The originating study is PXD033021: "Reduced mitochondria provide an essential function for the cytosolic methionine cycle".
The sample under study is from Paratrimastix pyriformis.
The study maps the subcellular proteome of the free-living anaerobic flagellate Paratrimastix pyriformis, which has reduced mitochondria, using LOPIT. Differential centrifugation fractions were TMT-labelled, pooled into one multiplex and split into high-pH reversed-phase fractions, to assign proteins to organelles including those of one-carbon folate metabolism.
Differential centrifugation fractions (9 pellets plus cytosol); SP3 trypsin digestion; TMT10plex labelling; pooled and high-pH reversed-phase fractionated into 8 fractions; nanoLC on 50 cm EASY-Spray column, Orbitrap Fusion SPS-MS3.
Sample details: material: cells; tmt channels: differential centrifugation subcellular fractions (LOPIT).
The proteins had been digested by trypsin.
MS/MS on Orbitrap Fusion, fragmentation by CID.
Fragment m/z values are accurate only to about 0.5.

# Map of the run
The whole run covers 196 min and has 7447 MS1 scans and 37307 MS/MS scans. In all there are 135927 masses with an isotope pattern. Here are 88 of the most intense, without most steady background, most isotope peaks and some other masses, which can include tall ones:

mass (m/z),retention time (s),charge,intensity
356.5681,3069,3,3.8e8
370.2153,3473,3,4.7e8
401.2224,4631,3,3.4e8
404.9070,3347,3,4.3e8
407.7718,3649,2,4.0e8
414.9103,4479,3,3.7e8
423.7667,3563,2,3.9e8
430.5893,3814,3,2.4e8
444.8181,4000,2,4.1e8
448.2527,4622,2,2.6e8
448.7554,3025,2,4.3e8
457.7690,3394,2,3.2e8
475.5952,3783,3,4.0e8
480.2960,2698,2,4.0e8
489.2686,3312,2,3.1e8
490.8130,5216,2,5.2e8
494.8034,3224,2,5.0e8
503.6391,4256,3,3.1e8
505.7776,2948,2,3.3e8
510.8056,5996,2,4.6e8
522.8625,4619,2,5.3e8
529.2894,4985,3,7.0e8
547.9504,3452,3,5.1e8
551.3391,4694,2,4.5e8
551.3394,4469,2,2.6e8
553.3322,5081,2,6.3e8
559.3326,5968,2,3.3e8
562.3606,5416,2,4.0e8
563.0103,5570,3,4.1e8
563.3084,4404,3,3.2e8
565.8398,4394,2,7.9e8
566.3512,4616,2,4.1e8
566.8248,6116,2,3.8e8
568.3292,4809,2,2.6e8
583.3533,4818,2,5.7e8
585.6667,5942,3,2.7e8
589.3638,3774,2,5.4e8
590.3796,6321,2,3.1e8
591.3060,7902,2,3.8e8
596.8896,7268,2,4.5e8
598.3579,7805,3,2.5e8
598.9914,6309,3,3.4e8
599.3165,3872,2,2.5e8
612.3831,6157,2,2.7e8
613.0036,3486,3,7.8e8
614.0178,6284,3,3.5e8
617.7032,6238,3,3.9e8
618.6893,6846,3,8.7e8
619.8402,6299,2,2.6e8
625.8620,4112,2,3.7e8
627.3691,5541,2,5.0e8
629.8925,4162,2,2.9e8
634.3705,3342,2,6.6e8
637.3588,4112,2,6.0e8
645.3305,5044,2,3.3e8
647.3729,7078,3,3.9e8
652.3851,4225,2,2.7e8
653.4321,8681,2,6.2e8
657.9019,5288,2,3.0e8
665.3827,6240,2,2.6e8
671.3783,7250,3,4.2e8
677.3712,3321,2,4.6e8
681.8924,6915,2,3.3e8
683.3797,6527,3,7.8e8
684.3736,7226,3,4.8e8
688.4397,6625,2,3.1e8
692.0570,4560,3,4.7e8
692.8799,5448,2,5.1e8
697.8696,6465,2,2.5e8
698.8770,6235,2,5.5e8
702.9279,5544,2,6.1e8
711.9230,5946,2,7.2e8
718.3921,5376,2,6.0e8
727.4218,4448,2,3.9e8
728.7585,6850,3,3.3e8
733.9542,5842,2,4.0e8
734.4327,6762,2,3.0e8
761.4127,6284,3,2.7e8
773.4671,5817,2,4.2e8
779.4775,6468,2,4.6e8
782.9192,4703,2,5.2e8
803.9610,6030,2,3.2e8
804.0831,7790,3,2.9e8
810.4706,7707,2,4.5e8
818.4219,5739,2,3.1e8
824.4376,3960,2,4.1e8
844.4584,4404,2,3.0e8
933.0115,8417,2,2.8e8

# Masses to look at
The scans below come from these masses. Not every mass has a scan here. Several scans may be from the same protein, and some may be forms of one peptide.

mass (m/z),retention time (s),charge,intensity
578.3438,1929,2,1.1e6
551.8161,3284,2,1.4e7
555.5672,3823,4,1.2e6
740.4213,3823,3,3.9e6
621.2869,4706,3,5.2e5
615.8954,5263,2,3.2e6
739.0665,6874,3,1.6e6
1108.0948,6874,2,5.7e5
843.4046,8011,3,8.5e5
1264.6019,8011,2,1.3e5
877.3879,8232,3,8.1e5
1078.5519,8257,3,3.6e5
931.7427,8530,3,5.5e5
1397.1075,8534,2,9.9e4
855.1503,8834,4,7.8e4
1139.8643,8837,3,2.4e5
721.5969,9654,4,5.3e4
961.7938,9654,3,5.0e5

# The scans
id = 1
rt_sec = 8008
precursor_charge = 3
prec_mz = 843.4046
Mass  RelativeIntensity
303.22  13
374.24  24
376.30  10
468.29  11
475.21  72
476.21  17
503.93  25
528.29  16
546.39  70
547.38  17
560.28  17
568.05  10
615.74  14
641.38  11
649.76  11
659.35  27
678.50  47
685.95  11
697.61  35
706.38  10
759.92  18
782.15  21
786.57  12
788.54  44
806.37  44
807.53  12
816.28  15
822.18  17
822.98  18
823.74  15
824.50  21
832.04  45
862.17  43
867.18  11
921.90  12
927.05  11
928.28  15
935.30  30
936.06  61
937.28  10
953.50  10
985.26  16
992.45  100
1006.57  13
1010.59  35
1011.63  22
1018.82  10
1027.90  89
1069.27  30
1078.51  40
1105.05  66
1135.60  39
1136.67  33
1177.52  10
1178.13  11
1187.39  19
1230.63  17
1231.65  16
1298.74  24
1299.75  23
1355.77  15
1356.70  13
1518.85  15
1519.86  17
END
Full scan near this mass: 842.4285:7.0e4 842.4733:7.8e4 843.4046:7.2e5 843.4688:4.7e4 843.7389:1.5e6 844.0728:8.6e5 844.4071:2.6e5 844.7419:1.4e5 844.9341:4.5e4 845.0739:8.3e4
Peak identities: y2 +QR (303.22), y3 +A (374.24), y4 +T (475.21), y5 +A (546.39), y6 +L (659.35), y7 +F (806.37), y8 +M[Oxidation] (953.50), y9 +G (1010.59), y11 +GY (1230.63), y11 2+ (615.74), y12 2+ +Y (697.61), b4 (706.38), b7 +DNA (1006.57), b8 +E (1135.60), b9 +Y (1298.74), b10 +G (1355.77), b10 2+ (678.50), b11 +Y (1518.85), b11 2+ (759.92), b12 2+ +G (788.54), b13 2+ +M[Oxidation] (862.17), b15 2+ +FL (992.45), b16 2+ +A (1027.90), b19 2+ +TAQ (1177.52), y5-H2O (528.29), y6-H2O (641.38), b17-H2O 2+ (1069.27), y4 13C (476.21), y5 13C (547.38), y7 13C (807.53), y9 13C (1011.63), b8 13C (1136.67), y11 13C (1231.65), b9 13C (1299.75), b10 13C (1356.70), b11 13C (1519.86)
Potential peptides:
1) [TMT6plex]-SLFEDNAEYGYGM[Oxidation]FLATAQR: high
From: Pyruvate:ferredoxin oxidoreductase (PAPYR_5359, A0ABQ8UHW7)

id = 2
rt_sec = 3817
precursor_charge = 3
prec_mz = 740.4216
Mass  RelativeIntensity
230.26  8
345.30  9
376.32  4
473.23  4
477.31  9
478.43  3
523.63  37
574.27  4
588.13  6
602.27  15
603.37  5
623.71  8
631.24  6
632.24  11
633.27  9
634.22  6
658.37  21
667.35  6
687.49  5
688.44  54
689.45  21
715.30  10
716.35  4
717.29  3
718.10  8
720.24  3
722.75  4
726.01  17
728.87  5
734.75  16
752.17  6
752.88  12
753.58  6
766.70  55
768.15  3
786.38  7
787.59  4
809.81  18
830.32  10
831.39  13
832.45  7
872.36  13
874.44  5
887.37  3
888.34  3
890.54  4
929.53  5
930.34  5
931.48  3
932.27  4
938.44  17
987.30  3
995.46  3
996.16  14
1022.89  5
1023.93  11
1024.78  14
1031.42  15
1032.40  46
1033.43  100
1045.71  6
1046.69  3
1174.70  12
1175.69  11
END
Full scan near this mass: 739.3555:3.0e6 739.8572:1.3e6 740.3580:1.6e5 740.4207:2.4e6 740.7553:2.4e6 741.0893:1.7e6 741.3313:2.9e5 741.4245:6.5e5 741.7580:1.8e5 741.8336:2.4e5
Peak identities: y1 +K[TMT6plex] (376.32), y2 +T (477.31), y4 +PN (688.44), y5 +K[TMT6plex] (1045.71), y6 +E (1174.70), y7 2+ +A (623.71), y10 2+ +ATS (752.88), y11 2+ +I (809.81), y13 2+ +QQ[Deamidated] (938.44), b2 +[TMT6plex]-DQ (473.23), b3 +Q[Deamidated] (602.27), b4 +I (715.30), b5 +A (786.38), b6 +T (887.37), b10 2+ (766.70), b12 2+ +PN (872.36), b8 2+ or y5 2+ (523.63), y8-NH3 2+ or y8-H2O 2+ (658.37), parent-H2O 3+ (734.75), y2 13C (478.43), b3 13C (603.37), y4 13C (689.45), b4 13C (716.35), y5 13C (1046.69)
Potential peptides:
1) [TMT6plex]-DQQ[Deamidated]IATSAEK[TMT6plex]PNTK[TMT6plex]: fairly high
2) [TMT6plex]-DQ[Deamidated]QIATSAEK[TMT6plex]PNTK[TMT6plex]: very low
From: Pyruvate:ferredoxin oxidoreductase (PAPYR_5359, A0ABQ8UHW7)

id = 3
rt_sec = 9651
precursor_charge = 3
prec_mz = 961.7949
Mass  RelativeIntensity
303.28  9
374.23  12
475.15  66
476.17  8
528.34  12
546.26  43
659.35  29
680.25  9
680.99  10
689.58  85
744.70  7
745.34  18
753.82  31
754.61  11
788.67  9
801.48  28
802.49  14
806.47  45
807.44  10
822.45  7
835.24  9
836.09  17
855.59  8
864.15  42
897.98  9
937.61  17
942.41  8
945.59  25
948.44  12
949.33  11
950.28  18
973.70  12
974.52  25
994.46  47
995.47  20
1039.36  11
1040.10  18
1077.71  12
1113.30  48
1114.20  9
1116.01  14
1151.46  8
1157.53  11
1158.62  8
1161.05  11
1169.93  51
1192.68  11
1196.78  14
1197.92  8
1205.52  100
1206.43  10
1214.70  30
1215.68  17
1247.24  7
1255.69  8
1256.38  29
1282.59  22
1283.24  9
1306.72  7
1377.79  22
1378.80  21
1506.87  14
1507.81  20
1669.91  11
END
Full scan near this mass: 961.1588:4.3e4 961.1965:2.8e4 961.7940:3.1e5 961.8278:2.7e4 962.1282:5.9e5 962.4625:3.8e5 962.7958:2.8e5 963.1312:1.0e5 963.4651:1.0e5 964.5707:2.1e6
Against scan 1, the neutral mass is about 355.17 Da heavier. Recurring here: that scan's y2, y3, y4, y5, y6 and y7. Shifted by that mass, divided by the ion's charge: that scan's b13 2+ to 1039.36 (b16 2+ here), b15 2+ to 1169.93 (b18 2+ here), b16 2+ to 1205.52 (b19 2+ here).
Peak identities: y2 +QR (303.28), y3 +A (374.23), y4 +T (475.15), y5 +A (546.26), y6 +L (659.35), y7 +F (806.47), y8 +M (937.61), y9 +G (994.46), y10 +Y (1157.53), y11 +G (1214.70), y12 2+ +Y (689.58), b5 (801.48), b6 +F (948.44), b7 +E (1077.71), b8 +D (1192.68), b9 +N (1306.72), b12 +AEY (1669.91), b12 2+ (835.24), b13 2+ +G (864.15), b14 2+ +Y (945.59), b16 2+ +GM (1039.36), b17 2+ +F (1113.30), b18 2+ +L (1169.93), b19 2+ +A (1205.52), b20 2+ +T (1255.69), y5-H2O (528.34), y13 2+ or b11 2+ (753.82), y12 or b10 (1377.79), b11 or y13 (1506.87), y4 13C (476.17), b5 13C (802.49), y7 13C (807.44), y9 13C (995.47), y10 13C (1158.62), y11 13C (1215.68)
Potential peptides:
1) [TMT6plex]-WANSLFEDNAEYGYGMFLATAQR: high
From: Pyruvate:ferredoxin oxidoreductase (PAPYR_5359, A0ABQ8UHW7)

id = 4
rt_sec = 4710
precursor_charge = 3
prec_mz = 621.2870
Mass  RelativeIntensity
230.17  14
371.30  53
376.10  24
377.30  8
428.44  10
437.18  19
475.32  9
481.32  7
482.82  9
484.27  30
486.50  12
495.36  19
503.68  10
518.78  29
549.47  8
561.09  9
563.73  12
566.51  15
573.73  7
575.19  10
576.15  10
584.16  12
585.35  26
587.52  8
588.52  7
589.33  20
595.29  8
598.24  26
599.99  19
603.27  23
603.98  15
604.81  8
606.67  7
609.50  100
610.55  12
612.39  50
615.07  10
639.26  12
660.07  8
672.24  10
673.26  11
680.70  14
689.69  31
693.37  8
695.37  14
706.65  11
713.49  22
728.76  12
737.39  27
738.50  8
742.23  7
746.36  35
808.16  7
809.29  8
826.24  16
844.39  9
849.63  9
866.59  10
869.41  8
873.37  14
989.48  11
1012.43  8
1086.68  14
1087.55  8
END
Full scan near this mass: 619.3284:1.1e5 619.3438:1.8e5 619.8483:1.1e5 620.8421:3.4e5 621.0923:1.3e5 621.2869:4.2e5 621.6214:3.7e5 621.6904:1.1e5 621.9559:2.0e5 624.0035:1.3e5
Peak identities: y3 +PVR (371.30), y4 +L (484.27), y5 +T (585.35), y6 +Q (713.49), y7 +C[Carbamidomethyl] (873.37), y7 2+ (437.18), y8 2+ +Y (518.78), y9 2+ +M (584.16), b6 (826.24), b7 +Y (989.48), b7 2+ (495.36), b9 2+ +C[Carbamidomethyl]Q (639.26), b10 2+ +T (689.69), b11 2+ +L (746.36), b13 2+ +PV (844.39), b6-H2O (808.16), b6-NH3 (809.29), b11-H2O 2+ (737.39), a4 (481.32), b5 or y6-H2O (695.37)
Potential peptides:
1) QHENWMYC[Carbamidomethyl]QTLPVR: high
From: Pyruvate:ferredoxin oxidoreductase (PAPYR_5359, A0ABQ8UHW7)

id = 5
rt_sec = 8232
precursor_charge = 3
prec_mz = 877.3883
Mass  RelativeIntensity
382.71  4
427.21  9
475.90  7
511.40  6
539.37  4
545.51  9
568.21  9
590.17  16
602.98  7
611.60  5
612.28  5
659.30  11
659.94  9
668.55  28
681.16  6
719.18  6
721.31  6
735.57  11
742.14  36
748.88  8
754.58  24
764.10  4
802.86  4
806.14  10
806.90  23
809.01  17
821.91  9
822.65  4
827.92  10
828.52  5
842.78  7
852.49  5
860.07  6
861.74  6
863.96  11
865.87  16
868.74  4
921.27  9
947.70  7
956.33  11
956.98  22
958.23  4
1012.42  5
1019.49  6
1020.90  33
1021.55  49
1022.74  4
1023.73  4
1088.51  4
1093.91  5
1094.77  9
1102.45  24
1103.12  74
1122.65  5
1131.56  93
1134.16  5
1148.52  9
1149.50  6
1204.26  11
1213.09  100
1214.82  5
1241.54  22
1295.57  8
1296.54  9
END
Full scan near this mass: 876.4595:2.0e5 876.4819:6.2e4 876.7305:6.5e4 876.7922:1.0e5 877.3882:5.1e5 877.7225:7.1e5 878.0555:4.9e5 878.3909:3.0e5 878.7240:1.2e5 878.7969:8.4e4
Peak identities: y4 (427.21), y5 +Y (590.17), y6 +E (719.18), y9 +DNA (1019.49), y10 +E (1148.52), y11 +F (1295.57), b3 +[TMT6plex]-DGH (539.37), b6 2+ +GPA (382.71), b7 2+ +W (475.90), b8 +A (1021.55), b11 2+ +NSL (668.55), b12 2+ +F (742.14), b14 2+ +ED (863.96), b15 2+ +N (921.27), b16 2+ +A (956.33), b17 2+ +E (1020.90), b18 2+ +Y (1102.45), b21 2+ +GYG (1241.54), b11-H2O 2+ (659.30), b9 2+ or a4 (568.21), b8 13C (1022.74), y10 13C (1149.50)
Potential peptides:
1) [TMT6plex]-DGHGPAWANSLFEDNAEYGYGM: high
From: Pyruvate:ferredoxin oxidoreductase (PAPYR_5359, A0ABQ8UHW7)

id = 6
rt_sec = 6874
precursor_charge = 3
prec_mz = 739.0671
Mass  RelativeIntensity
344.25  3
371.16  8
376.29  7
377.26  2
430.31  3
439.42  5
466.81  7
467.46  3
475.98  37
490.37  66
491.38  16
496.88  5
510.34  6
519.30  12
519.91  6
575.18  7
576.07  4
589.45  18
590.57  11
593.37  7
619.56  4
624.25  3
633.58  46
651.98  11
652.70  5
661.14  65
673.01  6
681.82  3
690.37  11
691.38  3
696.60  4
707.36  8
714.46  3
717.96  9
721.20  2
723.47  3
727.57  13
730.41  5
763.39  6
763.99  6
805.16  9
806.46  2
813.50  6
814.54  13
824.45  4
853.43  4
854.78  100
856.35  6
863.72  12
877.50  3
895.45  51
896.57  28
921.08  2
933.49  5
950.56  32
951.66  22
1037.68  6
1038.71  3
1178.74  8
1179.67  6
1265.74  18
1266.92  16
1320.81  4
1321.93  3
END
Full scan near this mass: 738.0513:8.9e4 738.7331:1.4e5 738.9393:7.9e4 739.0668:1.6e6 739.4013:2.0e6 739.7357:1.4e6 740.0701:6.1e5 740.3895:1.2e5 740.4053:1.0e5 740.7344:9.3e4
Peak identities: y1 +K[TMT6plex] (376.29), y2 +N (490.37), y3 +V (589.45), y4 +T (690.37), y5 +Y (853.43), y6 +P (950.56), y6 2+ (475.98), y7 +S (1037.68), y7 2+ (519.30), y9 +PW (1320.81), y9 2+ (661.14), y10 2+ +A (696.60), b2 +[TMT6plex]-SI (430.31), b3 +Y (593.37), b6 +SGS (824.45), b7 +A (895.45), b8 2+ +P (496.88), b9 +W (1178.74), b10 +S (1265.74), b10 2+ (633.58), b12 2+ +PY (763.39), b14 2+ +TV (863.72), y9-H2O 2+ (651.98), b6-H2O (806.46), b7-H2O (877.50), b13-H2O 2+ (805.16), b14-H2O 2+ (854.78), y1 13C (377.26), y2 13C (491.38), y4 13C (691.38), b7 13C (896.57), y6 13C (951.66), y7 13C (1038.71), b9 13C (1179.67), b10 13C (1266.92), y9 13C (1321.93)
Potential peptides:
1) [TMT6plex]-SIYSGSAPWSPYTVNK[TMT6plex]: high
From: Pyruvate:ferredoxin oxidoreductase (PAPYR_5359, A0ABQ8UHW7)

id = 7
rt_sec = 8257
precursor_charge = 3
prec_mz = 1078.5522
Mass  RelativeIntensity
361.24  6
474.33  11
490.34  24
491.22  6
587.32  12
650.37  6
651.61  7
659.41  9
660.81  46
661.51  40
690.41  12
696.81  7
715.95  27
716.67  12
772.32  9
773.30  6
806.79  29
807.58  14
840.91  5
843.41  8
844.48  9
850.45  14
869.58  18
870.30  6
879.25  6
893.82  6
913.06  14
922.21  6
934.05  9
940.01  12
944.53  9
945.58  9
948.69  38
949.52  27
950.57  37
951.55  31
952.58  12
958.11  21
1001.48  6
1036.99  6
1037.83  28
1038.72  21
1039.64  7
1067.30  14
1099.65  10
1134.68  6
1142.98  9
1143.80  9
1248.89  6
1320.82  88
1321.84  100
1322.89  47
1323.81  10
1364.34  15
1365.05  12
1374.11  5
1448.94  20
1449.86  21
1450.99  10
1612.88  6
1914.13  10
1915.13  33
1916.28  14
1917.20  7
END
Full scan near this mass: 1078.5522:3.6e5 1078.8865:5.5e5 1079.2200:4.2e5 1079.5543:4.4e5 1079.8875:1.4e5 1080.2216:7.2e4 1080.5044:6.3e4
Relative to scan 6, this peptide measures about 1018.46 Da heavier. Shared peaks include that scan's y2, y4, y6, y9, y9 2+ and y10 2+. Moved by the same mass, divided by the ion's charge: scan 6's b2 to 1448.94 (b12 here), b7 to 1914.13 (b17 here), b10 2+ to 1142.98 (b20 2+ here).
Peak identities: y2 +NK[TMT6plex] (490.34), y4 +TV (690.41), y6 +PY (950.57), y9 +PWS (1320.82), y9 2+ (660.81), y10 2+ +A (696.81), y14 2+ (893.82), y17 2+ +SSI (1036.99), b1 +[TMT6plex]-M (361.24), b2 +I (474.33), b3 +I (587.32), b5 +AN (772.32), b6 +A (843.41), b7 +T (944.53), b8 +G (1001.48), b10 +C[Carbamidomethyl]S (1248.89), b12 +SI (1448.94), b13 2+ +Y (806.79), b16 2+ +SGS (922.21), b17 +A (1914.13), b20 2+ +PWS (1142.98), b14-H2O 2+ (840.91), b15-H2O 2+ (869.58), b16-H2O 2+ (913.06), b17-H2O 2+ (948.69), y2 13C (491.22), b12 13C (1449.86)
Potential peptides:
1) [TMT6plex]-MIIANATGC[Carbamidomethyl]SSIYSGSAPWSPYTVNK[TMT6plex]: high
From: Pyruvate:ferredoxin oxidoreductase (PAPYR_5359, A0ABQ8UHW7)

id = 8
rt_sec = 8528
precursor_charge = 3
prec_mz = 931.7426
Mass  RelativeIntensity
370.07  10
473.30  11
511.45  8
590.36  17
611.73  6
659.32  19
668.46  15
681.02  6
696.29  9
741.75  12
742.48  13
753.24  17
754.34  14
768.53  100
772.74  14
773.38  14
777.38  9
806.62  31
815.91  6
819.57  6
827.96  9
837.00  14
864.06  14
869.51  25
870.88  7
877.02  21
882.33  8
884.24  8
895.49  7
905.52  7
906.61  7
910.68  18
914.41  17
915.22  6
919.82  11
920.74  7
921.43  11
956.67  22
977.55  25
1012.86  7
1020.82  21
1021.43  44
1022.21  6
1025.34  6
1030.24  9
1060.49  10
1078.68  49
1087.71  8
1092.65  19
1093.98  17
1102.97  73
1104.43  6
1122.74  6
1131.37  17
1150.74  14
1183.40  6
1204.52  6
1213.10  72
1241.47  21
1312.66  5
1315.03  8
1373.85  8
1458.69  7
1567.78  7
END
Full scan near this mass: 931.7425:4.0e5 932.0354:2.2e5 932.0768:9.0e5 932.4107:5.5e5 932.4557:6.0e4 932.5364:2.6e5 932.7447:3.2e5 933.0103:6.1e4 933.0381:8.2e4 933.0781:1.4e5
Compared with scan 5, the neutral mass is about 163.06 Da heavier. The peaks in common include scan 5's b8, b11 2+, b12 2+, b14 2+, b16 2+, b17 2+ and b21 2+. Moved by the same mass: scan 5's y4 to 590.36 (y5 here), y5 to 753.24 (y6 here), y6 to 882.33 (y7 here), y11 to 1458.69 (y12 here).
Peak identities: y3 +GM[Oxidation]F (370.07), y5 +GY (590.36), y6 +Y (753.24), y7 +E (882.33), y12 (1458.69), b8 (1021.43), b8 2+ (511.45), b10 2+ +NS (611.73), b11 2+ +L (668.46), b12 2+ +F (741.75), b13 2+ +E (806.62), b14 2+ +D (864.06), b16 2+ +NA (956.67), b17 2+ +E (1020.82), b18 2+ +Y (1102.97), b19 2+ +G (1131.37), b21 2+ +YG (1241.47), b22 2+ +M[Oxidation] (1315.03), b10-H2O (1204.52), b11-H2O 2+ (659.32), b18-NH3 2+ or b18-H2O 2+ (1093.98)
Potential peptides:
1) [TMT6plex]-DGHGPAWANSLFEDNAEYGYGM[Oxidation]F: high
From: Pyruvate:ferredoxin oxidoreductase (PAPYR_5359, A0ABQ8UHW7)

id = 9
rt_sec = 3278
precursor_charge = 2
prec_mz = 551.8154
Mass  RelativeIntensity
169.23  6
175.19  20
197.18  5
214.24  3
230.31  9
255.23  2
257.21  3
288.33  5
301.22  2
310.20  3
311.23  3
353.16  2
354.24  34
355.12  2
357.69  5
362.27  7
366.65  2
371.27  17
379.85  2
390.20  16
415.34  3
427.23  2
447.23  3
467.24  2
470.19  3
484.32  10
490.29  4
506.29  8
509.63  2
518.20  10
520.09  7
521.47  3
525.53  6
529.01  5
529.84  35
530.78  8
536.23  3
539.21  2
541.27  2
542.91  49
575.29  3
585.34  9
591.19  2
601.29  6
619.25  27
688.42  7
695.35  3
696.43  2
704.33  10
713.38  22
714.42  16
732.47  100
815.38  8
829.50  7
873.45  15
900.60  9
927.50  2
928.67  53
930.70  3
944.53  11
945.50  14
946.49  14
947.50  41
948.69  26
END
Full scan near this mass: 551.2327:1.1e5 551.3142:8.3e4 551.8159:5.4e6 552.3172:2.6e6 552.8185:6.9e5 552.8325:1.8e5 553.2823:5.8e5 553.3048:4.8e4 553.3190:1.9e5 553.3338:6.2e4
Compared with scan 4, the neutral mass is about 759.22 Da lighter. Recurring here: scan 4's y3, y4, y5 and y6.
Peak identities: y1 +R (175.19), y3 +PV (371.27), y4 +L (484.32), y5 +T (585.34), y6 +Q (713.38), b1 +[TMT6plex]-C[Carbamidomethyl] (390.20), b2 +Q (518.20), b3 +T (619.25), b4 +L (732.47), b5 +P (829.50), b6 +V (928.67), y2-NH3 (257.21), y3-H2O (353.16), y3-NH3 (354.24), y6-H2O (695.35), b3-H2O (601.29), a1 (362.27), a2 (490.29), a3 (591.19), a4 (704.33), a6 (900.60), parent-H2O 2+ (542.91), y3-NH3 13C (355.12)
Potential peptides:
1) [TMT6plex]-C[Carbamidomethyl]QTLPVR: high
From: Pyruvate:ferredoxin oxidoreductase (PAPYR_5359, A0ABQ8UHW7)

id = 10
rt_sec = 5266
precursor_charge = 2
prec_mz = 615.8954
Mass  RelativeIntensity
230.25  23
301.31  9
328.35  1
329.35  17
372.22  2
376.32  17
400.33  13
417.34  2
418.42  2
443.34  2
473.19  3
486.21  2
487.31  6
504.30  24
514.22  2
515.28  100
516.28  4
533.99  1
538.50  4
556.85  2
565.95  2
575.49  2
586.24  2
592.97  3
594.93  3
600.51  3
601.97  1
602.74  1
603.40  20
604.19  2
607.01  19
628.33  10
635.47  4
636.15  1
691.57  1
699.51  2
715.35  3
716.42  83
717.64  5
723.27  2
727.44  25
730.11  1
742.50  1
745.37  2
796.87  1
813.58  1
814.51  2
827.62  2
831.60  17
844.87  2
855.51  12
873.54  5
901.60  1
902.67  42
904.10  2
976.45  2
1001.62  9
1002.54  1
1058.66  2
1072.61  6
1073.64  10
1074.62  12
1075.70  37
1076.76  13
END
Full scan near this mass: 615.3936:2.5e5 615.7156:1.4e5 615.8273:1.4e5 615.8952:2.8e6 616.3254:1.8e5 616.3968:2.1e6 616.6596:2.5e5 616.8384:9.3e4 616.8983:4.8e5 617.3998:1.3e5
Peak identities: y1 +K[TMT6plex] (376.32), y2 +Q (504.30), y3 +V (603.40), y4 +L (716.42), y5 +D (831.60), y6 +A (902.67), b1 +[TMT6plex]-V (329.35), b2 +A (400.33), b3 +D (515.28), b4 +L (628.33), b5 +V (727.44), b6 +Q (855.51), y2-H2O (486.21), a1 (301.31), a2 (372.22), a4 (600.51), parent-H2O 2+ (607.01), b3 13C (516.28)
Potential peptides:
1) [TMT6plex]-VADLVQK[TMT6plex]: high
From: Pyruvate:ferredoxin oxidoreductase (PAPYR_5359, A0ABQ8UHW7)

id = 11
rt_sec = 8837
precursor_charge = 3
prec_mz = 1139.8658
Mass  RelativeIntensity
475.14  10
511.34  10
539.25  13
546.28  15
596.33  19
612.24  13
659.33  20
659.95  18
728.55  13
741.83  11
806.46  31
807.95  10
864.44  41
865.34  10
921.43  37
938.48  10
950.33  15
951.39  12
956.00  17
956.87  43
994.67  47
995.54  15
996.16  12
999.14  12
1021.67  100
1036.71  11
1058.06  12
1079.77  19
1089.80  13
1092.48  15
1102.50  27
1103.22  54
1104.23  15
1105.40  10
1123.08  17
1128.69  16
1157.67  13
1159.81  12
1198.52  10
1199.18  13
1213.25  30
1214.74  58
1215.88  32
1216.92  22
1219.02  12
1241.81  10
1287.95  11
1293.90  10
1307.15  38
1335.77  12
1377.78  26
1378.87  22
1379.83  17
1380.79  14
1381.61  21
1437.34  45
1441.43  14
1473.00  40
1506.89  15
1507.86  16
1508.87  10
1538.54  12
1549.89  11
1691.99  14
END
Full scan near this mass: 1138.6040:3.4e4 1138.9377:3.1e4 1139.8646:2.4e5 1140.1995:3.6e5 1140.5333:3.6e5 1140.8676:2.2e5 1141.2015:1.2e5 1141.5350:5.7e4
Against scan 3, the neutral mass is about 534.21 Da heavier. Recurring here: that scan's y5, y6, y7, y9, y10 and y11. Shifted by that mass, divided by the ion's charge: scan 3's b5 to 1335.77 (b11 here), b12 2+ to 1102.50 (b18 2+ here).
Peak identities: y5 (546.28), y6 +L (659.33), y7 +F (806.46), y9 +GM (994.67), y10 +Y (1157.67), y11 +G (1214.74), y12 +Y (1377.78), y13 +E (1506.89), y15 +NA (1691.99), y21 2+ (1199.18), b3 +[TMT6plex]-DGH (539.25), b4 +G (596.33), b8 (1021.67), b10 2+ +NS (612.24), b11 +L (1335.77), b16 2+ (956.87), b18 2+ +EY (1102.50), y19-H2O 2+ (1089.80), a3 or b8 2+ (511.34), y9 13C (995.54), y11 13C (1215.88), y12 13C (1378.87), y13 13C (1507.86)
Potential peptides:
1) [TMT6plex]-DGHGPAWANSLFEDNAEYGYGMFLATAQR: high
From: Pyruvate:ferredoxin oxidoreductase (PAPYR_5359, A0ABQ8UHW7)

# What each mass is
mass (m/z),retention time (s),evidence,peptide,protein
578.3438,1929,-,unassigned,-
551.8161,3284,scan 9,[TMT6plex]-C[Carbamidomethyl]QTLPVR,Pyruvate:ferredoxin oxidoreductase (A0ABQ8UHW7)
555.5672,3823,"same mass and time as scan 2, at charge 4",[TMT6plex]-DQQ[Deamidated]IATSAEK[TMT6plex]PNTK[TMT6plex] (site uncertain),Pyruvate:ferredoxin oxidoreductase (A0ABQ8UHW7)
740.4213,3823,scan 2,[TMT6plex]-DQQ[Deamidated]IATSAEK[TMT6plex]PNTK[TMT6plex] (site uncertain),Pyruvate:ferredoxin oxidoreductase (A0ABQ8UHW7)
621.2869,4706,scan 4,QHENWMYC[Carbamidomethyl]QTLPVR,Pyruvate:ferredoxin oxidoreductase (A0ABQ8UHW7)
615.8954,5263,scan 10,[TMT6plex]-VADLVQK[TMT6plex],Pyruvate:ferredoxin oxidoreductase (A0ABQ8UHW7)
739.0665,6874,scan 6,[TMT6plex]-SIYSGSAPWSPYTVNK[TMT6plex],Pyruvate:ferredoxin oxidoreductase (A0ABQ8UHW7)
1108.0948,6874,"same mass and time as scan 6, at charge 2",[TMT6plex]-SIYSGSAPWSPYTVNK[TMT6plex],Pyruvate:ferredoxin oxidoreductase (A0ABQ8UHW7)
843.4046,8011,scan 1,[TMT6plex]-SLFEDNAEYGYGM[Oxidation]FLATAQR,Pyruvate:ferredoxin oxidoreductase (A0ABQ8UHW7)
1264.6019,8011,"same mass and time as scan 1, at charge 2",[TMT6plex]-SLFEDNAEYGYGM[Oxidation]FLATAQR,Pyruvate:ferredoxin oxidoreductase (A0ABQ8UHW7)
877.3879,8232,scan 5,[TMT6plex]-DGHGPAWANSLFEDNAEYGYGM,Pyruvate:ferredoxin oxidoreductase (A0ABQ8UHW7)
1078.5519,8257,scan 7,[TMT6plex]-MIIANATGC[Carbamidomethyl]SSIYSGSAPWSPYTVNK[TMT6plex],Pyruvate:ferredoxin oxidoreductase (A0ABQ8UHW7)
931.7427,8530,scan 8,[TMT6plex]-DGHGPAWANSLFEDNAEYGYGM[Oxidation]F,Pyruvate:ferredoxin oxidoreductase (A0ABQ8UHW7)
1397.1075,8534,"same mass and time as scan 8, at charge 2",[TMT6plex]-DGHGPAWANSLFEDNAEYGYGM[Oxidation]F,Pyruvate:ferredoxin oxidoreductase (A0ABQ8UHW7)
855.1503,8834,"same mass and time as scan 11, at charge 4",[TMT6plex]-DGHGPAWANSLFEDNAEYGYGMFLATAQR,Pyruvate:ferredoxin oxidoreductase (A0ABQ8UHW7)
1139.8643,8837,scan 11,[TMT6plex]-DGHGPAWANSLFEDNAEYGYGMFLATAQR,Pyruvate:ferredoxin oxidoreductase (A0ABQ8UHW7)
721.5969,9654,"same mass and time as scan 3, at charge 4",[TMT6plex]-WANSLFEDNAEYGYGMFLATAQR,Pyruvate:ferredoxin oxidoreductase (A0ABQ8UHW7)
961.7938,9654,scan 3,[TMT6plex]-WANSLFEDNAEYGYGMFLATAQR,Pyruvate:ferredoxin oxidoreductase (A0ABQ8UHW7)

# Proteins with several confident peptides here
- Scans 1, 2, 3, 4, 5, 6, 7, 8, 9, 10 and 11: 11 peptides of Pyruvate:ferredoxin oxidoreductase (PAPYR_5359, A0ABQ8UHW7). These scans cover residues 776-803, 838-892 and 896-902 of its 1200 residues.